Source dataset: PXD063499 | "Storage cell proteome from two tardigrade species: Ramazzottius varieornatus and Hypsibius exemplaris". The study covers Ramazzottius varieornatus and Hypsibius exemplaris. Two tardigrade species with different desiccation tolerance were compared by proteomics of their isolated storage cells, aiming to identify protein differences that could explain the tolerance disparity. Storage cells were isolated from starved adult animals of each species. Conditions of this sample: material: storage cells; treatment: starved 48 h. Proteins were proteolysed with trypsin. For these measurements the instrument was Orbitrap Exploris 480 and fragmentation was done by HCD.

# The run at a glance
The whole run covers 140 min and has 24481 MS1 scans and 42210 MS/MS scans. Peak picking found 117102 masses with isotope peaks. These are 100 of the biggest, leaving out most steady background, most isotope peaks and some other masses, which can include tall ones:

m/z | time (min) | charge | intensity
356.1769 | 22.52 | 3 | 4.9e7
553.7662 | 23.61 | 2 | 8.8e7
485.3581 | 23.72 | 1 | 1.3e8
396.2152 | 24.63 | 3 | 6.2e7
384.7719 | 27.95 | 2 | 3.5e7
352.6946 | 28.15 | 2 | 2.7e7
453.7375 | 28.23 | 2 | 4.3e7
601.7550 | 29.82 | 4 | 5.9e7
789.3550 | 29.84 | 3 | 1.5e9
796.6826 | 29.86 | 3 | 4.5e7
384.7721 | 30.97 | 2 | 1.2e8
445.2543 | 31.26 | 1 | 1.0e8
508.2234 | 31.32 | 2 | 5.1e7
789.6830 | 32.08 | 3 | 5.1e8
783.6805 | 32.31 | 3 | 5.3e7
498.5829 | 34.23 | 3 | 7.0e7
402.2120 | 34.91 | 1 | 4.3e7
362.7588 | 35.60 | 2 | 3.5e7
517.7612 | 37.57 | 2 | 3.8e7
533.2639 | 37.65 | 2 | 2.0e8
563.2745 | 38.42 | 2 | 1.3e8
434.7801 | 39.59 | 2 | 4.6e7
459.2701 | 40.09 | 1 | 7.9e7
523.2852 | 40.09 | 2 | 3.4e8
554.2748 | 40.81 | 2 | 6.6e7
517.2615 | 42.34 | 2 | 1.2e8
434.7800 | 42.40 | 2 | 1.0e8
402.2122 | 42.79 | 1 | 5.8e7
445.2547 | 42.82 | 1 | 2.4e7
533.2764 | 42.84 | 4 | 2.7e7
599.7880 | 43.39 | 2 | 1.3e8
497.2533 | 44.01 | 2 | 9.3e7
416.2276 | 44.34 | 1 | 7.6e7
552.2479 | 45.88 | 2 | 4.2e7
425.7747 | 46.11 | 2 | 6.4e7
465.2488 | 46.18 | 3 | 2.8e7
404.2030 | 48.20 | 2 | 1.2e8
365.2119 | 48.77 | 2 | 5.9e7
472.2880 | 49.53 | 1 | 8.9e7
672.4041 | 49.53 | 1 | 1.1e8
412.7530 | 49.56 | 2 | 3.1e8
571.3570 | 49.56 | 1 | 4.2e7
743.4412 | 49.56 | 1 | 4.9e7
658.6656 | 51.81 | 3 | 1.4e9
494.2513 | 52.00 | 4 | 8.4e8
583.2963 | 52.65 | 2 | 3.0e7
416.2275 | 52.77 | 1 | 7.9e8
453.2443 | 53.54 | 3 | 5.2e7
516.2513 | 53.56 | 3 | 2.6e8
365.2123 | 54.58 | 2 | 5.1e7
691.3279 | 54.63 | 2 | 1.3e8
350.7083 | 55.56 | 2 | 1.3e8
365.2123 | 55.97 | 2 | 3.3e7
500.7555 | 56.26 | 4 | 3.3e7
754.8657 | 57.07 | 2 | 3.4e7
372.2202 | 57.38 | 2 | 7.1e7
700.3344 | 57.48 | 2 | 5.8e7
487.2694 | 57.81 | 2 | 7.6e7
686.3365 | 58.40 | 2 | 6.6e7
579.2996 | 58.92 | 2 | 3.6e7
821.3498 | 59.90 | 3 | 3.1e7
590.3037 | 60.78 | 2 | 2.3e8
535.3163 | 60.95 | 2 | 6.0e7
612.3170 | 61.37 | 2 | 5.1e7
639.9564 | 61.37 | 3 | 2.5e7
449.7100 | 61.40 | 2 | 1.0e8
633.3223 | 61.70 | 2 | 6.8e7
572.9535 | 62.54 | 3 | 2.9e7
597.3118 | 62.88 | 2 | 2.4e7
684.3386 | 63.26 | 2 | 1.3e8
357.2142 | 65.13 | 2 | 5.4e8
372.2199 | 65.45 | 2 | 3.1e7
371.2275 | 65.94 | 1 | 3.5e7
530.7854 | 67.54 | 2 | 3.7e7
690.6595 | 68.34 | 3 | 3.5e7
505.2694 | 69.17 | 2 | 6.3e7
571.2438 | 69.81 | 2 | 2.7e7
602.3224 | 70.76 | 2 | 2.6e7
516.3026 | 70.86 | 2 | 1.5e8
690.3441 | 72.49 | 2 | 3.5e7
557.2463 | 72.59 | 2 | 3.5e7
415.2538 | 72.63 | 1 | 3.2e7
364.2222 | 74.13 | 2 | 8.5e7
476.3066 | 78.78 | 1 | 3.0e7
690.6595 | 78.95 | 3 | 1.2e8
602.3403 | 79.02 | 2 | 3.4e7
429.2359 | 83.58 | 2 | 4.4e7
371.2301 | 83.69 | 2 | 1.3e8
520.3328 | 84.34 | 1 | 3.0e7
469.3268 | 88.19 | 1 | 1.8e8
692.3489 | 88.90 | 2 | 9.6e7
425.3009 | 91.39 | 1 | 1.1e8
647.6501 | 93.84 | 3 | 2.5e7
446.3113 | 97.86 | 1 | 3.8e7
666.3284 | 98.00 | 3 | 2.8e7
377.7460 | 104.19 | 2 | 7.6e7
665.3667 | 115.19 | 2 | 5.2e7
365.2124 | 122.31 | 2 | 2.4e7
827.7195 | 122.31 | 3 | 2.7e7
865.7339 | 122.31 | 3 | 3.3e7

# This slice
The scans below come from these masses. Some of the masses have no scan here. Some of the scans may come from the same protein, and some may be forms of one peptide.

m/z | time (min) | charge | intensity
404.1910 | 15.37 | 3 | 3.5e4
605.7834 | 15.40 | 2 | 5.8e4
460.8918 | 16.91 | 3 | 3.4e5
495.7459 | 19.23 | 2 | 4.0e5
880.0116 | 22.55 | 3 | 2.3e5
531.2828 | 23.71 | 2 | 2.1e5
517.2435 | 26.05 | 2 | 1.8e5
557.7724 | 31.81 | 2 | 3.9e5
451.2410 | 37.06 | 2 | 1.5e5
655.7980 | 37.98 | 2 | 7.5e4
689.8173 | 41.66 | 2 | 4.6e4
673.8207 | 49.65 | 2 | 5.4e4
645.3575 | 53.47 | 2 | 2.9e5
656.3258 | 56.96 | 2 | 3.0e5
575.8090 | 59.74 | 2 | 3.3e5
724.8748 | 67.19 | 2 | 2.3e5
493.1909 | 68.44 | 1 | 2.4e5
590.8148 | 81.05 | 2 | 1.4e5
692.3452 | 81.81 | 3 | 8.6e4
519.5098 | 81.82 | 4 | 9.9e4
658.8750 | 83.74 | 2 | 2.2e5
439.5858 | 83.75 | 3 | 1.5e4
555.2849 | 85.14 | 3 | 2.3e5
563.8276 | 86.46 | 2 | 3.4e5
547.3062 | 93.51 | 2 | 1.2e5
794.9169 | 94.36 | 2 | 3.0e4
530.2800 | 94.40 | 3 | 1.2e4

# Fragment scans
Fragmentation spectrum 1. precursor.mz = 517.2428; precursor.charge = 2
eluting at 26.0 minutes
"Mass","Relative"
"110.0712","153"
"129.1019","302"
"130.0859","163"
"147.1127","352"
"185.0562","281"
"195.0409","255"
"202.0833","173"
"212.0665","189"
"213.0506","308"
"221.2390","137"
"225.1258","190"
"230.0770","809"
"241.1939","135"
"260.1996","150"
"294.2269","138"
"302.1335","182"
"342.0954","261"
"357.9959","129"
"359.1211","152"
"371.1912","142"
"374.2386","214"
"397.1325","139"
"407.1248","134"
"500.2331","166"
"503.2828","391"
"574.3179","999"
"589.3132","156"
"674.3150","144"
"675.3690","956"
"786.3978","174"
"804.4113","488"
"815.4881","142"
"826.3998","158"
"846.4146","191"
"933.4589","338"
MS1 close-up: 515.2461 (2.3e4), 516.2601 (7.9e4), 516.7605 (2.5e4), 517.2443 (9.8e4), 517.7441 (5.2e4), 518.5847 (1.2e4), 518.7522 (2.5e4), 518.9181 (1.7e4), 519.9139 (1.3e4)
Identified fragments:
* 147.1127 = y(1)
* 260.1996 = y(2)
* 374.2386 = y(3)
* 503.2828 = y(4)
* 574.3179 = y(5)
* 675.3690 = y(6)
* 804.4113 = y(7)
* 230.0770 = b(2)
* 359.1211 = b(3)
* 129.1019 = y(1)-H2O
* 130.0859 = y(1)-NH3
* 786.3978 = y(7)-H2O
* 212.0665 = b(2)-H2O
* 213.0506 = b(2)-NH3
* 342.0954 = b(3)-NH3
* 202.0833 = a(2)
* 302.1335 = ETA internal
Interpretation: DNETAENIK
Chance of being right: 99%

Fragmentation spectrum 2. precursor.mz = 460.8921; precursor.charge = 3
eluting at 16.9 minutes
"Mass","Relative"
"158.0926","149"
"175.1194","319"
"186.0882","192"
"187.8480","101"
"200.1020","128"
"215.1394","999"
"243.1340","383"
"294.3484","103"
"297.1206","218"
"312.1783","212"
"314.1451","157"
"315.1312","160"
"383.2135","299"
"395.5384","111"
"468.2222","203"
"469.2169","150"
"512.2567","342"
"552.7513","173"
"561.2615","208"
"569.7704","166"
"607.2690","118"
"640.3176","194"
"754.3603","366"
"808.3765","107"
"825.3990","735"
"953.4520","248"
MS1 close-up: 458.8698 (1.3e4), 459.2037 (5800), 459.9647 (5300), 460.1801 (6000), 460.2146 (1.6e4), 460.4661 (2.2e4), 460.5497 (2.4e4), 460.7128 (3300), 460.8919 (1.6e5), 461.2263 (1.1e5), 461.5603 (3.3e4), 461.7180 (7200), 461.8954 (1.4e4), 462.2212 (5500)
Identified fragments:
* 175.1194 = y(1)
* 312.1783 = y(2)
* 383.2135 = y(3)
* 512.2567 = y(4)
* 640.3176 = y(5)
* 754.3603 = y(6)
* 825.3990 = y(7)
* 953.4520 = y(8)
* 569.7704 = y(10)++
* 243.1340 = b(2)
* 158.0926 = y(1)-NH3
* 808.3765 = y(7)-NH3
* 468.2222 = y(8)-H2O++
* 561.2615 = y(10)-NH3++
* 215.1394 = a(2)
* 186.0882 = NA internal
* 200.1020 = AQ internal
* 297.1206 = ENA-H2O internal
* 314.1451 = NAQ internal
* 315.1312 = ENA internal
Interpretation: LENAQANQEAHR
Chance of being right: 99%

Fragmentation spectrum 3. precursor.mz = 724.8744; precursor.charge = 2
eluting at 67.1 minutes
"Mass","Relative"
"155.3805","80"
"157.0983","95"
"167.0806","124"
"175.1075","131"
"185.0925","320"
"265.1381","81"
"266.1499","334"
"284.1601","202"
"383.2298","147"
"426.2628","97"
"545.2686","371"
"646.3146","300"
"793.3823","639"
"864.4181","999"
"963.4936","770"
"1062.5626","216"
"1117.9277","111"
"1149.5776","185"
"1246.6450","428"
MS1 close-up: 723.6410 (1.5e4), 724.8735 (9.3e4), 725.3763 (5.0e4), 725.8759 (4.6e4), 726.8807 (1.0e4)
Identified fragments:
* 545.2686 = y(5)
* 646.3146 = y(6)
* 793.3823 = y(7)
* 864.4181 = y(8)
* 963.4936 = y(9)
* 1062.5626 = y(10)
* 1149.5776 = y(11)
* 1246.6450 = y(12)
* 185.0925 = b(2)-H2O
* 175.1075 = a(2)
* 266.1499 = PSV-H2O internal
* 284.1601 = PSV internal
* 383.2298 = PSVV internal
Interpretation: TTPSVVAFTPSGER
Chance of being right: 99%

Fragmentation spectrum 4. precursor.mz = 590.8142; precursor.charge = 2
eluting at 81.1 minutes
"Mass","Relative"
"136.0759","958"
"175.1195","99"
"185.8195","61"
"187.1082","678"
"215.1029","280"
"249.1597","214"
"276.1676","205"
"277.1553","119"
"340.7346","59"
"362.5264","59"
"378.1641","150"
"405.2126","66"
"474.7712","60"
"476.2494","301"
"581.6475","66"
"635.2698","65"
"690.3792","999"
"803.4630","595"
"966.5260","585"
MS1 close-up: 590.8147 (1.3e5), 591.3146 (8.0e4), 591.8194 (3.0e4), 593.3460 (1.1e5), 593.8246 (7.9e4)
Identified fragments:
* 175.1195 = y(1)
* 276.1676 = y(2)
* 405.2126 = y(3)
* 476.2494 = y(4)
* 690.3792 = y(6)
* 803.4630 = y(7)
* 966.5260 = y(8)
* 215.1029 = b(2)
* 378.1641 = b(3)
* 187.1082 = a(2)
* 249.1597 = YL-CO internal
* 277.1553 = YL internal
* 136.0759 = Y immonium
Interpretation: DVYLTIAETR
Chance of being right: 99%

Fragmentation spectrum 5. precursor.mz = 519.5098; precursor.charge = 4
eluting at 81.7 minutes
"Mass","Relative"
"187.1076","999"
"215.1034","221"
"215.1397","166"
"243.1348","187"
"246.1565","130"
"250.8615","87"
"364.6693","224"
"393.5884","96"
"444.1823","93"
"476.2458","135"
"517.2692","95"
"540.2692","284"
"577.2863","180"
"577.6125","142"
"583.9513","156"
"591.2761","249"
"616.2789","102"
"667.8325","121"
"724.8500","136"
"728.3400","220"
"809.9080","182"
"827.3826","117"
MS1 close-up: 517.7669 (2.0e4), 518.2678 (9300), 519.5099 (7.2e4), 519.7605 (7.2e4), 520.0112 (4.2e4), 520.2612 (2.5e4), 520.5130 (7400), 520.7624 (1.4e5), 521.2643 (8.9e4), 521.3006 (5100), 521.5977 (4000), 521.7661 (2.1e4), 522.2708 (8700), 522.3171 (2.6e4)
Identified fragments:
* 246.1565 = y(2)
* 476.2458 = y(4)
* 591.2761 = y(5)
* 728.3400 = y(6)
* 364.6693 = y(6)++
* 667.8325 = y(12)++
* 724.8500 = y(13)++
* 809.9080 = y(15)++
* 540.2692 = y(15)+++
* 215.1034 = b(2)
* 187.1076 = a(2)
* 215.1397 = IE-CO internal
* 243.1348 = IE internal
Interpretation: DVIEAVNHAEGIVHDTEAR
Chance of being right: 90%

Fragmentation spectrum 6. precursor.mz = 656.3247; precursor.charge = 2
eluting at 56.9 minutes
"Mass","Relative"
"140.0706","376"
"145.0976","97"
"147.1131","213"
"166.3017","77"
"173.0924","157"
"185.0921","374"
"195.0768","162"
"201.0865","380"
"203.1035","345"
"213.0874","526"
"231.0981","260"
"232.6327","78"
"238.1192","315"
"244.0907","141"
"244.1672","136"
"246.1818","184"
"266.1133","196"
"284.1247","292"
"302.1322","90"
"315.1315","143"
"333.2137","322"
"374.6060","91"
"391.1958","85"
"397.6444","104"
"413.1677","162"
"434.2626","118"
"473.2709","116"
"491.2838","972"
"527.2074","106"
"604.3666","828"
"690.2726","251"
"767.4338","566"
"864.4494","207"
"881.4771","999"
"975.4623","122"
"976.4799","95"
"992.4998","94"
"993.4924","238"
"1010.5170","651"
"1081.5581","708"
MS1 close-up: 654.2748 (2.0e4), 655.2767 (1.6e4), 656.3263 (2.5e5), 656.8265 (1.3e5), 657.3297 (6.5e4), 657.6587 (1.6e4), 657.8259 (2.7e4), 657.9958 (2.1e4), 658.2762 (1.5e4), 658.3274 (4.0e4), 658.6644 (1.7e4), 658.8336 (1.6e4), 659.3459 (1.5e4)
Identified fragments:
* 147.1131 = y(1)
* 246.1818 = y(2)
* 333.2137 = y(3)
* 434.2626 = y(4)
* 491.2838 = y(5)
* 604.3666 = y(6)
* 767.4338 = y(7)
* 881.4771 = y(8)
* 1010.5170 = y(9)
* 1081.5581 = y(10)
* 231.0981 = b(2)
* 302.1322 = b(3)
* 473.2709 = y(5)-H2O
* 864.4494 = y(8)-NH3
* 992.4998 = y(9)-H2O
* 993.4924 = y(9)-NH3
* 213.0874 = b(2)-H2O
* 284.1247 = b(3)-H2O
* 413.1677 = b(4)-H2O
* 527.2074 = b(5)-H2O
* 690.2726 = b(6)-H2O
* 203.1035 = a(2)
* 145.0976 = TA-CO internal
* 173.0924 = TA internal
* 201.0865 = AE internal
* 315.1315 = AEN internal
* 391.1958 = NYL internal
Interpretation: ETAENYLGTSVK
Chance of being right: 99%

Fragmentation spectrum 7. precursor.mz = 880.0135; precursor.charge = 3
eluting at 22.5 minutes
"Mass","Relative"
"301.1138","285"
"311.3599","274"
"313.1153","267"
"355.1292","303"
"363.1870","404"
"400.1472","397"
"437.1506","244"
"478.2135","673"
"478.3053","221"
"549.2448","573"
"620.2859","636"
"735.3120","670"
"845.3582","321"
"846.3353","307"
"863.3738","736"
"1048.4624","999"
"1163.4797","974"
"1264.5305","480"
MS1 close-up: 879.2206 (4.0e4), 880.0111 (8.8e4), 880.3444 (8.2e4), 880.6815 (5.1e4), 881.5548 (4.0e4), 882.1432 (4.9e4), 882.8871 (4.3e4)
Identified fragments:
* 363.1870 = y(3)
* 478.2135 = y(4)
* 549.2448 = y(5)
* 620.2859 = y(6)
* 735.3120 = y(7)
* 863.3738 = y(8)
* 1048.4624 = y(10)
* 1163.4797 = y(11)
* 1264.5305 = y(12)
* 845.3582 = y(8)-H2O
* 846.3353 = y(8)-NH3
* 313.1153 = b(4)-H2O
* 400.1472 = b(5)-H2O
* 301.1138 = DGQ internal
Interpretation: ESGGSSGSSSSDSSSSTDGQQDAADSEK at M+1
Chance of being right: 90%

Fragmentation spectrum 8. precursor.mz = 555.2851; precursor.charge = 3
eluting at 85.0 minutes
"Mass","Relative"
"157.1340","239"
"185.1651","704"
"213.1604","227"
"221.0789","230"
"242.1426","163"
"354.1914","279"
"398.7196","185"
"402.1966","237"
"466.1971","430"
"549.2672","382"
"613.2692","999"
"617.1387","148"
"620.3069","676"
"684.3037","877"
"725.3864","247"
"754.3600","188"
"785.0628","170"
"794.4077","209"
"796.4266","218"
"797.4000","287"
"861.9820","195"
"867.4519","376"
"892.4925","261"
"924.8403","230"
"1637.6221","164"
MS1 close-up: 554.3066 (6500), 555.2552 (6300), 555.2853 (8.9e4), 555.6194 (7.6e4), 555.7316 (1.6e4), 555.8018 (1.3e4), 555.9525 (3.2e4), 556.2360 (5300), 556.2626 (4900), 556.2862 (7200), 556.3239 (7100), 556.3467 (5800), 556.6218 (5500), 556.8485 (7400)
Identified fragments:
* 466.1971 = y(4)
* 613.2692 = y(5)
* 684.3037 = y(6)
* 797.4000 = y(7)
* 213.1604 = b(2)
* 725.3864 = b(7)
* 796.4266 = b(8)
* 867.4519 = b(9)
* 402.1966 = y(4)-CH4SO
* 549.2672 = y(5)-CH4SO
* 620.3069 = y(6)-CH4SO
* 185.1651 = a(2)
Interpretation: VINEPTAAALAFGM[+15.9949]DK
Chance of being right: 90%

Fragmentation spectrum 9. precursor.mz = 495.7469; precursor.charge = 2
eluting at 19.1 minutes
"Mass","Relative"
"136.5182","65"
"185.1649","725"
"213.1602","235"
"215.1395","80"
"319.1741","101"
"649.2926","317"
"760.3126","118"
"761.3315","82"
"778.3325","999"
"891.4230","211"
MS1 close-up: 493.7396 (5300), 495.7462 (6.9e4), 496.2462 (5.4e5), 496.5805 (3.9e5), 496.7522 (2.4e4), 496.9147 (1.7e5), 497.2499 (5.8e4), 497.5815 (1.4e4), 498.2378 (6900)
Identified fragments:
* 319.1741 = y(3)
* 649.2926 = y(6)
* 778.3325 = y(7)
* 891.4230 = y(8)
* 213.1602 = b(2)
* 185.1649 = a(2)
Interpretation: VLENSEGSR
Chance of being right: 99%

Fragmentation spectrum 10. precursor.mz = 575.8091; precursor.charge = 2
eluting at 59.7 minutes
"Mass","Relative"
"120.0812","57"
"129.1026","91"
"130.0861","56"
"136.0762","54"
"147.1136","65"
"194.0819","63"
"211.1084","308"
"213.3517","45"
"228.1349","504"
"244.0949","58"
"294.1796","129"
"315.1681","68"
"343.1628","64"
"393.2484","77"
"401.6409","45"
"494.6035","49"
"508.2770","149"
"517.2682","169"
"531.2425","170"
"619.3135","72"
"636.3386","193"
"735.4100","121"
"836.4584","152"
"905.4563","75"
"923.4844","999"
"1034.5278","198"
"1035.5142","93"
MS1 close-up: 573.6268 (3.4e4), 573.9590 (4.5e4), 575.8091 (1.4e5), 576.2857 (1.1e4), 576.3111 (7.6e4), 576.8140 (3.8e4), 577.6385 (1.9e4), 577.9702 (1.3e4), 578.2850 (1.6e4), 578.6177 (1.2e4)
Identified fragments:
* 147.1136 = y(1)
* 294.1796 = y(2)
* 393.2484 = y(3)
* 508.2770 = y(4)
* 636.3386 = y(5)
* 735.4100 = y(6)
* 836.4584 = y(7)
* 923.4844 = y(8)
* 228.1349 = b(2)
* 315.1681 = b(3)
* 129.1026 = y(1)-H2O
* 130.0861 = y(1)-NH3
* 619.3135 = y(5)-NH3
* 1034.5278 = y(9)-NH3
* 517.2682 = y(9)-H2O++
* 211.1084 = b(2)-NH3
* 244.0949 = QD internal
* 343.1628 = VQD internal
* 120.0812 = F immonium
Interpretation: VQSTVQDVFK
Chance of being right: 99%

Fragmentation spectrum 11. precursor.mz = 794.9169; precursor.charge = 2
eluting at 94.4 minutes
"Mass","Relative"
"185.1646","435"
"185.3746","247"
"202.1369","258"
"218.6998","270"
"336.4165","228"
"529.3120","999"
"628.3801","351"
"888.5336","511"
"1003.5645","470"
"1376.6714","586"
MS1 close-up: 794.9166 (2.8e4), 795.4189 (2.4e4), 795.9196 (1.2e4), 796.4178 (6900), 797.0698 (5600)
Identified fragments:
* 529.3120 = y(5)
* 628.3801 = y(6)
* 888.5336 = y(8)
* 1003.5645 = y(9)
* 1376.6714 = y(12)
* 185.1646 = a(2)
Interpretation: LVDEEDFIVPVGTR
Chance of being right: 90%

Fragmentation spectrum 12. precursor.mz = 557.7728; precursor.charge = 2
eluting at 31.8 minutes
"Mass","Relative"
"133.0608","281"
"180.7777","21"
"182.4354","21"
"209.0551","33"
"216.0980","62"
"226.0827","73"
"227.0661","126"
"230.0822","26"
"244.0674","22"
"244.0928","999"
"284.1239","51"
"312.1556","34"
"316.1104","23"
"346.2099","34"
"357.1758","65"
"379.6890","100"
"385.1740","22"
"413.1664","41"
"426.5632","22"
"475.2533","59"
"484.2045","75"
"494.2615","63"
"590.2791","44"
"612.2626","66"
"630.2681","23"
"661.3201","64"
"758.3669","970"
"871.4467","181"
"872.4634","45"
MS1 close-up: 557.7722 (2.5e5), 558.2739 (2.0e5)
Identified fragments:
* 346.2099 = y(3)
* 475.2533 = y(4)
* 590.2791 = y(5)
* 661.3201 = y(6)
* 758.3669 = y(7)
* 379.6890 = y(7)++
* 871.4467 = y(8)
* 244.0928 = b(2)
* 357.1758 = b(3)
* 226.0827 = b(2)-H2O
* 227.0661 = b(2)-NH3
* 216.0980 = a(2)
* 284.1239 = PAD internal
* 413.1664 = PADE internal
* 484.2045 = PADEA internal
* 612.2626 = PADEAQ internal
Interpretation: DQLPADEAQK
Chance of being right: 99%

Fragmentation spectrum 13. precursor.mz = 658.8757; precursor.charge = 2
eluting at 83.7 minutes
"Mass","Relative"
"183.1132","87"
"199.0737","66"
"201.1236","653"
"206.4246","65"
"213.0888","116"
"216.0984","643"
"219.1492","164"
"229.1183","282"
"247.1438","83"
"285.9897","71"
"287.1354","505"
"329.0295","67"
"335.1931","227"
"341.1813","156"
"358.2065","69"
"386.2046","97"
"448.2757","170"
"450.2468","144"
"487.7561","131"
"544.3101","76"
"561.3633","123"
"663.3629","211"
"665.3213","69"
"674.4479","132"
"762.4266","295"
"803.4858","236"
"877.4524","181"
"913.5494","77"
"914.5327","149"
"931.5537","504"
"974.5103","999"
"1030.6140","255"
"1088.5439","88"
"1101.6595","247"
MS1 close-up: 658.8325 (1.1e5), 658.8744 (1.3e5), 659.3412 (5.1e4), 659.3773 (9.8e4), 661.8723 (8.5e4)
Identified fragments:
* 335.1931 = y(3)
* 448.2757 = y(4)
* 561.3633 = y(5)
* 674.4479 = y(6)
* 803.4858 = y(7)
* 931.5537 = y(8)
* 1030.6140 = y(9)
* 1101.6595 = y(10)
* 216.0984 = b(2)
* 287.1354 = b(3)
* 386.2046 = b(4)
* 913.5494 = y(8)-H2O
* 914.5327 = y(8)-NH3
* 199.0737 = b(2)-NH3
* 358.2065 = a(4)
Interpretation: TNAVQELILTSK
Chance of being right: 99%

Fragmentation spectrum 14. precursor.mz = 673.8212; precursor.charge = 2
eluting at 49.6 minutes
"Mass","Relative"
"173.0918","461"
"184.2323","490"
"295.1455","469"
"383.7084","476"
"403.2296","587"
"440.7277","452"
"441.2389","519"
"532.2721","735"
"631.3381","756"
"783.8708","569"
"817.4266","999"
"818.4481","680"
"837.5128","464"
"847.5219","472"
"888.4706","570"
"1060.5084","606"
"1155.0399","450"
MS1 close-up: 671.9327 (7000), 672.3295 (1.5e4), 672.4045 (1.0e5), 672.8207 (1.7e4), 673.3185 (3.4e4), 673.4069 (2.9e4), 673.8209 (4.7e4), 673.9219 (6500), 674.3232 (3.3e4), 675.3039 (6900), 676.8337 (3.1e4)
Identified fragments:
* 403.2296 = y(4)
* 532.2721 = y(5)
* 631.3381 = y(6)
* 817.4266 = y(7)
* 888.4706 = y(8)
* 1060.5084 = y(10)
* 173.0918 = b(2)
Interpretation: ATNGDAWVEAQGK
Chance of being right: 99%

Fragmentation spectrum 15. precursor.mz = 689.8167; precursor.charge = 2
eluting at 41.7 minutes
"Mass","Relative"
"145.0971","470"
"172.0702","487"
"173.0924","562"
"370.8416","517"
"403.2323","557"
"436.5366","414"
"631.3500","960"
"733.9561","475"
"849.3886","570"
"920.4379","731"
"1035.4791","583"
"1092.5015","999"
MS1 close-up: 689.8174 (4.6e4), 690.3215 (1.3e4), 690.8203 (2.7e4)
Compared with scan 14, this peptide measures about 31.99 Da heavier. Shared peaks include scan 14's b(2), y(4) and y(6). Shifted by that mass: scan 14's y(10) to 1092.5015.
Identified fragments:
* 403.2323 = y(4)
* 631.3500 = y(6)
* 1035.4791 = y(9)
* 1092.5015 = y(10)
* 173.0924 = b(2)
* 145.0971 = a(2)
Interpretation: ATNGDAW[+31.9898]VEAQGK
Chance of being right: 85%
Alternatives: anything else, 15%

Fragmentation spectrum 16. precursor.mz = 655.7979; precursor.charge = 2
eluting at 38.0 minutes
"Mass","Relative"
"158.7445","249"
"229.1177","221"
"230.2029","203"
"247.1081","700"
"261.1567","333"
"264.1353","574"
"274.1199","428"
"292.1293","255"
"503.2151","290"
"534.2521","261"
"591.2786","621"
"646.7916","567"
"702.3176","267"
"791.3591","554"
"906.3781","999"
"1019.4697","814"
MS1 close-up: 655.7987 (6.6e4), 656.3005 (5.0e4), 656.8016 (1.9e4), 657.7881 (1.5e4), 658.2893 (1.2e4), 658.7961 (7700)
Identified fragments:
* 261.1567 = y(2)
* 534.2521 = y(5)
* 791.3591 = y(8)
* 906.3781 = y(9)
* 1019.4697 = y(10)
* 292.1293 = b(2)
* 591.2786 = b(5)
* 274.1199 = b(2)-H2O
* 503.2151 = b(4)-NH3
* 702.3176 = b(6)-H2O
* 264.1353 = a(2)
* 646.7916 = p-H2O++
* 229.1177 = ID internal
Interpretation: QYIDAEGASDNK
Chance of being right: 99%

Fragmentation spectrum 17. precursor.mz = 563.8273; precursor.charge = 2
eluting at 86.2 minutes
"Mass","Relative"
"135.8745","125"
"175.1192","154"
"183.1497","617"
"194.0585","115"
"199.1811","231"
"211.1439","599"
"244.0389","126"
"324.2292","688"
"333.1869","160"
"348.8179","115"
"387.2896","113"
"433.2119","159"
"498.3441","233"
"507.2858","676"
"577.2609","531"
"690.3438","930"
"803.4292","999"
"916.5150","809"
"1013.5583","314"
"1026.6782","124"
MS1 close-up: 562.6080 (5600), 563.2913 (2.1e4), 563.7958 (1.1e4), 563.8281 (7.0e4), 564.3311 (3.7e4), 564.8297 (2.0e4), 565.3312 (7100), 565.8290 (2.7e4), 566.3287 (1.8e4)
Identified fragments:
* 175.1192 = y(1)
* 333.1869 = y(3)
* 577.2609 = y(5)
* 690.3438 = y(6)
* 803.4292 = y(7)
* 916.5150 = y(8)
* 1013.5583 = y(9)
* 507.2858 = y(9)++
* 211.1439 = b(2)
* 324.2292 = b(3)
* 183.1497 = a(2)
Interpretation: LPLLIEDASR
Chance of being right: 65%
Alternatives: LPLLLEDASR, 30%
Leucine and isoleucine cannot be told apart here.

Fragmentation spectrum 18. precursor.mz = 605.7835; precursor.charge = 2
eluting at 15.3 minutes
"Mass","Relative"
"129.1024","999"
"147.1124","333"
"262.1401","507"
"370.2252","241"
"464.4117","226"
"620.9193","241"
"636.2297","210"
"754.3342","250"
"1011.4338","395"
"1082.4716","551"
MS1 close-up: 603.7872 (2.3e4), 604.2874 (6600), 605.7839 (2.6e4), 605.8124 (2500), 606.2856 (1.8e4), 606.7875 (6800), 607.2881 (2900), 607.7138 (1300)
Identified fragments:
* 147.1124 = y(1)
* 262.1401 = y(2)
* 754.3342 = y(6)
* 1011.4338 = y(8)
* 1082.4716 = y(9)
* 129.1024 = y(1)-H2O
Interpretation: KAEQYAEEDK
Chance of being right: 99%

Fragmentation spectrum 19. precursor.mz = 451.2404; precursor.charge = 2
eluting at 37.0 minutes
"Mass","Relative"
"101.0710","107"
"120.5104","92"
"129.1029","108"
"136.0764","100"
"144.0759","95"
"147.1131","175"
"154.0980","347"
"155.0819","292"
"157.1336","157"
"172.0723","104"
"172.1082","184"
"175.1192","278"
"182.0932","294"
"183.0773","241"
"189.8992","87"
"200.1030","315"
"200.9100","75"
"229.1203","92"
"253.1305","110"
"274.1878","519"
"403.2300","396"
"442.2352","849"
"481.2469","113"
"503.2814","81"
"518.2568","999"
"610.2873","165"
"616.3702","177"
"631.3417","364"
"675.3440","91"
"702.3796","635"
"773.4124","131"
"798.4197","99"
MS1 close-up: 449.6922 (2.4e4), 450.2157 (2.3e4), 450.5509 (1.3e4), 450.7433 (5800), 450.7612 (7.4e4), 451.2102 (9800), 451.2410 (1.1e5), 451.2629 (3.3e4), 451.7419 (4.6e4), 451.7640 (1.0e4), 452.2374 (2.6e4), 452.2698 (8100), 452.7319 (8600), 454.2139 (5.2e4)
Identified fragments:
* 175.1192 = y(1)
* 274.1878 = y(2)
* 403.2300 = y(3)
* 518.2568 = y(4)
* 631.3417 = y(5)
* 702.3796 = y(6)
* 773.4124 = y(7)
* 200.1030 = b(2)
* 182.0932 = b(2)-H2O
* 183.0773 = b(2)-NH3
* 253.1305 = b(3)-H2O
* 610.2873 = b(6)-H2O
* 101.0710 = a(1)
* 172.1082 = a(2)
* 442.2352 = p-H2O++
* 229.1203 = LD internal
Interpretation: QAALDEVR
Chance of being right: 99%

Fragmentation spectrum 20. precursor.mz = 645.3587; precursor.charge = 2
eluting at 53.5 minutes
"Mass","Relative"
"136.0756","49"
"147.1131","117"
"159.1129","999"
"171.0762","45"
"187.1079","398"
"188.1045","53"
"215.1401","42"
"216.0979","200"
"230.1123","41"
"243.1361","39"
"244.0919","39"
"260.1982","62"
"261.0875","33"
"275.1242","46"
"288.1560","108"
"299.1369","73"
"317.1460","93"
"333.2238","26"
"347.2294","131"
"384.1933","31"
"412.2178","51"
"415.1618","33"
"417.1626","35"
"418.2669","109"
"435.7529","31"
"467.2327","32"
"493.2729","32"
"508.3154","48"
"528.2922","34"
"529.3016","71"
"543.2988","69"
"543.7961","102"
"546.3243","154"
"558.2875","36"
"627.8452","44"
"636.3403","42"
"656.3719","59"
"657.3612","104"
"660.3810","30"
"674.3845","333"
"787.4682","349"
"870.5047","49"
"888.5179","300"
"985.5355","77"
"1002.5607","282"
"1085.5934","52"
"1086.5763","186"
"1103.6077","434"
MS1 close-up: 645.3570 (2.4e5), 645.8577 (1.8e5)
Identified fragments:
* 147.1131 = y(1)
* 260.1982 = y(2)
* 347.2294 = y(3)
* 418.2669 = y(4)
* 546.3243 = y(5)
* 674.3845 = y(6)
* 787.4682 = y(7)
* 888.5179 = y(8)
* 1002.5607 = y(9)
* 1103.6077 = y(10)
* 187.1079 = b(2)
* 288.1560 = b(3)
* 529.3016 = y(5)-NH3
* 656.3719 = y(6)-H2O
* 657.3612 = y(6)-NH3
* 870.5047 = y(8)-H2O
* 435.7529 = y(8)-H2O++
* 985.5355 = y(9)-NH3
* 493.2729 = y(9)-NH3++
* 1085.5934 = y(10)-H2O
* 1086.5763 = y(10)-NH3
* 543.2988 = y(10)-H2O++
* 543.7961 = y(10)-NH3++
* 159.1129 = a(2)
* 188.1045 = TN-CO internal
* 215.1401 = TL internal
* 216.0979 = TN internal
* 299.1369 = TNT-H2O internal
* 317.1460 = TNT internal
Interpretation: SVTNTLQQASLK
Chance of being right: 99%

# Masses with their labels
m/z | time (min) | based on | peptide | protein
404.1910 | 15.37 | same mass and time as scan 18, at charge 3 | KAEQYAEEDK | Stress-70 protein, mitochondrial (A0A1W0WQK3)
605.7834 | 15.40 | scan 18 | KAEQYAEEDK | Stress-70 protein, mitochondrial (A0A1W0WQK3)
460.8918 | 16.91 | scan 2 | LENAQANQEAHR | Uncharacterized protein (A0A1W0WSK1)
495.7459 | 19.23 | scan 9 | VLENSEGSR | Stress-70 protein, mitochondrial (A0A1W0WQK3)
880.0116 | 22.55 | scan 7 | ESGGSSGSSSSDSSSSTDGQQDAADSEK at M+1 | Stress-70 protein, mitochondrial (A0A1W0WQK3)
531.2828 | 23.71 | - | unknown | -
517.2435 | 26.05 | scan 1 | DNETAENIK | Stress-70 protein, mitochondrial (A0A1W0WQK3)
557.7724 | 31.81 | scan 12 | DQLPADEAQK | Stress-70 protein, mitochondrial (A0A1W0WQK3)
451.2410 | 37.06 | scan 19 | QAALDEVR | Uncharacterized protein (A0A1W0WSK1)
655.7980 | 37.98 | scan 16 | QYIDAEGASDNK | Thioredoxin-like protein 1 (A0A1W0XDU0)
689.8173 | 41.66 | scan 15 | ATNGDAW[+31.9898]VEAQGK | Stress-70 protein, mitochondrial (A0A1W0WQK3)
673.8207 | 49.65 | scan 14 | ATNGDAWVEAQGK | Stress-70 protein, mitochondrial (A0A1W0WQK3)
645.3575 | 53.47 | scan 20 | SVTNTLQQASLK | Stress-70 protein, mitochondrial (A0A1W0WQK3)
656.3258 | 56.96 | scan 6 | ETAENYLGTSVK | Stress-70 protein, mitochondrial (A0A1W0WQK3)
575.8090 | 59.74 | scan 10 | VQSTVQDVFK | Stress-70 protein, mitochondrial (A0A1W0WQK3)
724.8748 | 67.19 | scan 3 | TTPSVVAFTPSGER | Stress-70 protein, mitochondrial (A0A1W0WQK3)
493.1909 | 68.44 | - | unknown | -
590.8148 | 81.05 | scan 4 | DVYLTIAETR | Uncharacterized protein (A0A1W0WSK1)
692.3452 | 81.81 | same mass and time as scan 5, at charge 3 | DVIEAVNHAEGIVHDTEAR | Stress-70 protein, mitochondrial (A0A1W0WQK3)
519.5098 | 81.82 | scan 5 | DVIEAVNHAEGIVHDTEAR | Stress-70 protein, mitochondrial (A0A1W0WQK3)
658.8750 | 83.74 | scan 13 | TNAVQELILTSK | Thioredoxin-like protein 1 (A0A1W0XDU0)
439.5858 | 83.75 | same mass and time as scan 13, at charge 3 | TNAVQELILTSK | Thioredoxin-like protein 1 (A0A1W0XDU0)
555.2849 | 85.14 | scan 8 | VINEPTAAALAFGM[+15.9949]DK | Stress-70 protein, mitochondrial (A0A1W0WQK3)
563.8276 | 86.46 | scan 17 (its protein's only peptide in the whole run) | LPLLIEDASR (I or L uncertain) | Aspartate--tRNA ligase, cytoplasmic (A0A1D1UCF3) (rests on one peptide)
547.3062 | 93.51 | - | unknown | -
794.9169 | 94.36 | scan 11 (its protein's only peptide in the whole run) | LVDEEDFIVPVGTR | Medium-chain acyl-CoA ligase ACSF2, mitochondrial (A0A1W0WHF8) (rests on one peptide)
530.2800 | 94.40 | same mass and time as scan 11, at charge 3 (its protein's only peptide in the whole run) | LVDEEDFIVPVGTR | Medium-chain acyl-CoA ligase ACSF2, mitochondrial (A0A1W0WHF8) (rests on one peptide)

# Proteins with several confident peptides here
- Scans 1, 3, 5, 6, 7, 8, 9, 10, 12, 14, 15, 18 and 20: 12 peptides of Stress-70 protein, mitochondrial (BV898_08419, A0A1W0WQK3). These scans cover residues 67-89, 137-149, 166-177, 209-224, 385-394, 554-563, 567-585, 591-600, 616-636 and 653-680 of its 687 residues.
- Scans 2, 4 and 19: 3 peptides of Uncharacterized protein (BV898_07769, A0A1W0WSK1). These scans cover residues 86-93, 125-136 and 233-242 of its 249 residues.
- Scans 13 and 16: 2 peptides of Thioredoxin-like protein 1 (BV898_00565, A0A1W0XDU0). These scans cover residues 104-115 and 205-216 of its 299 residues.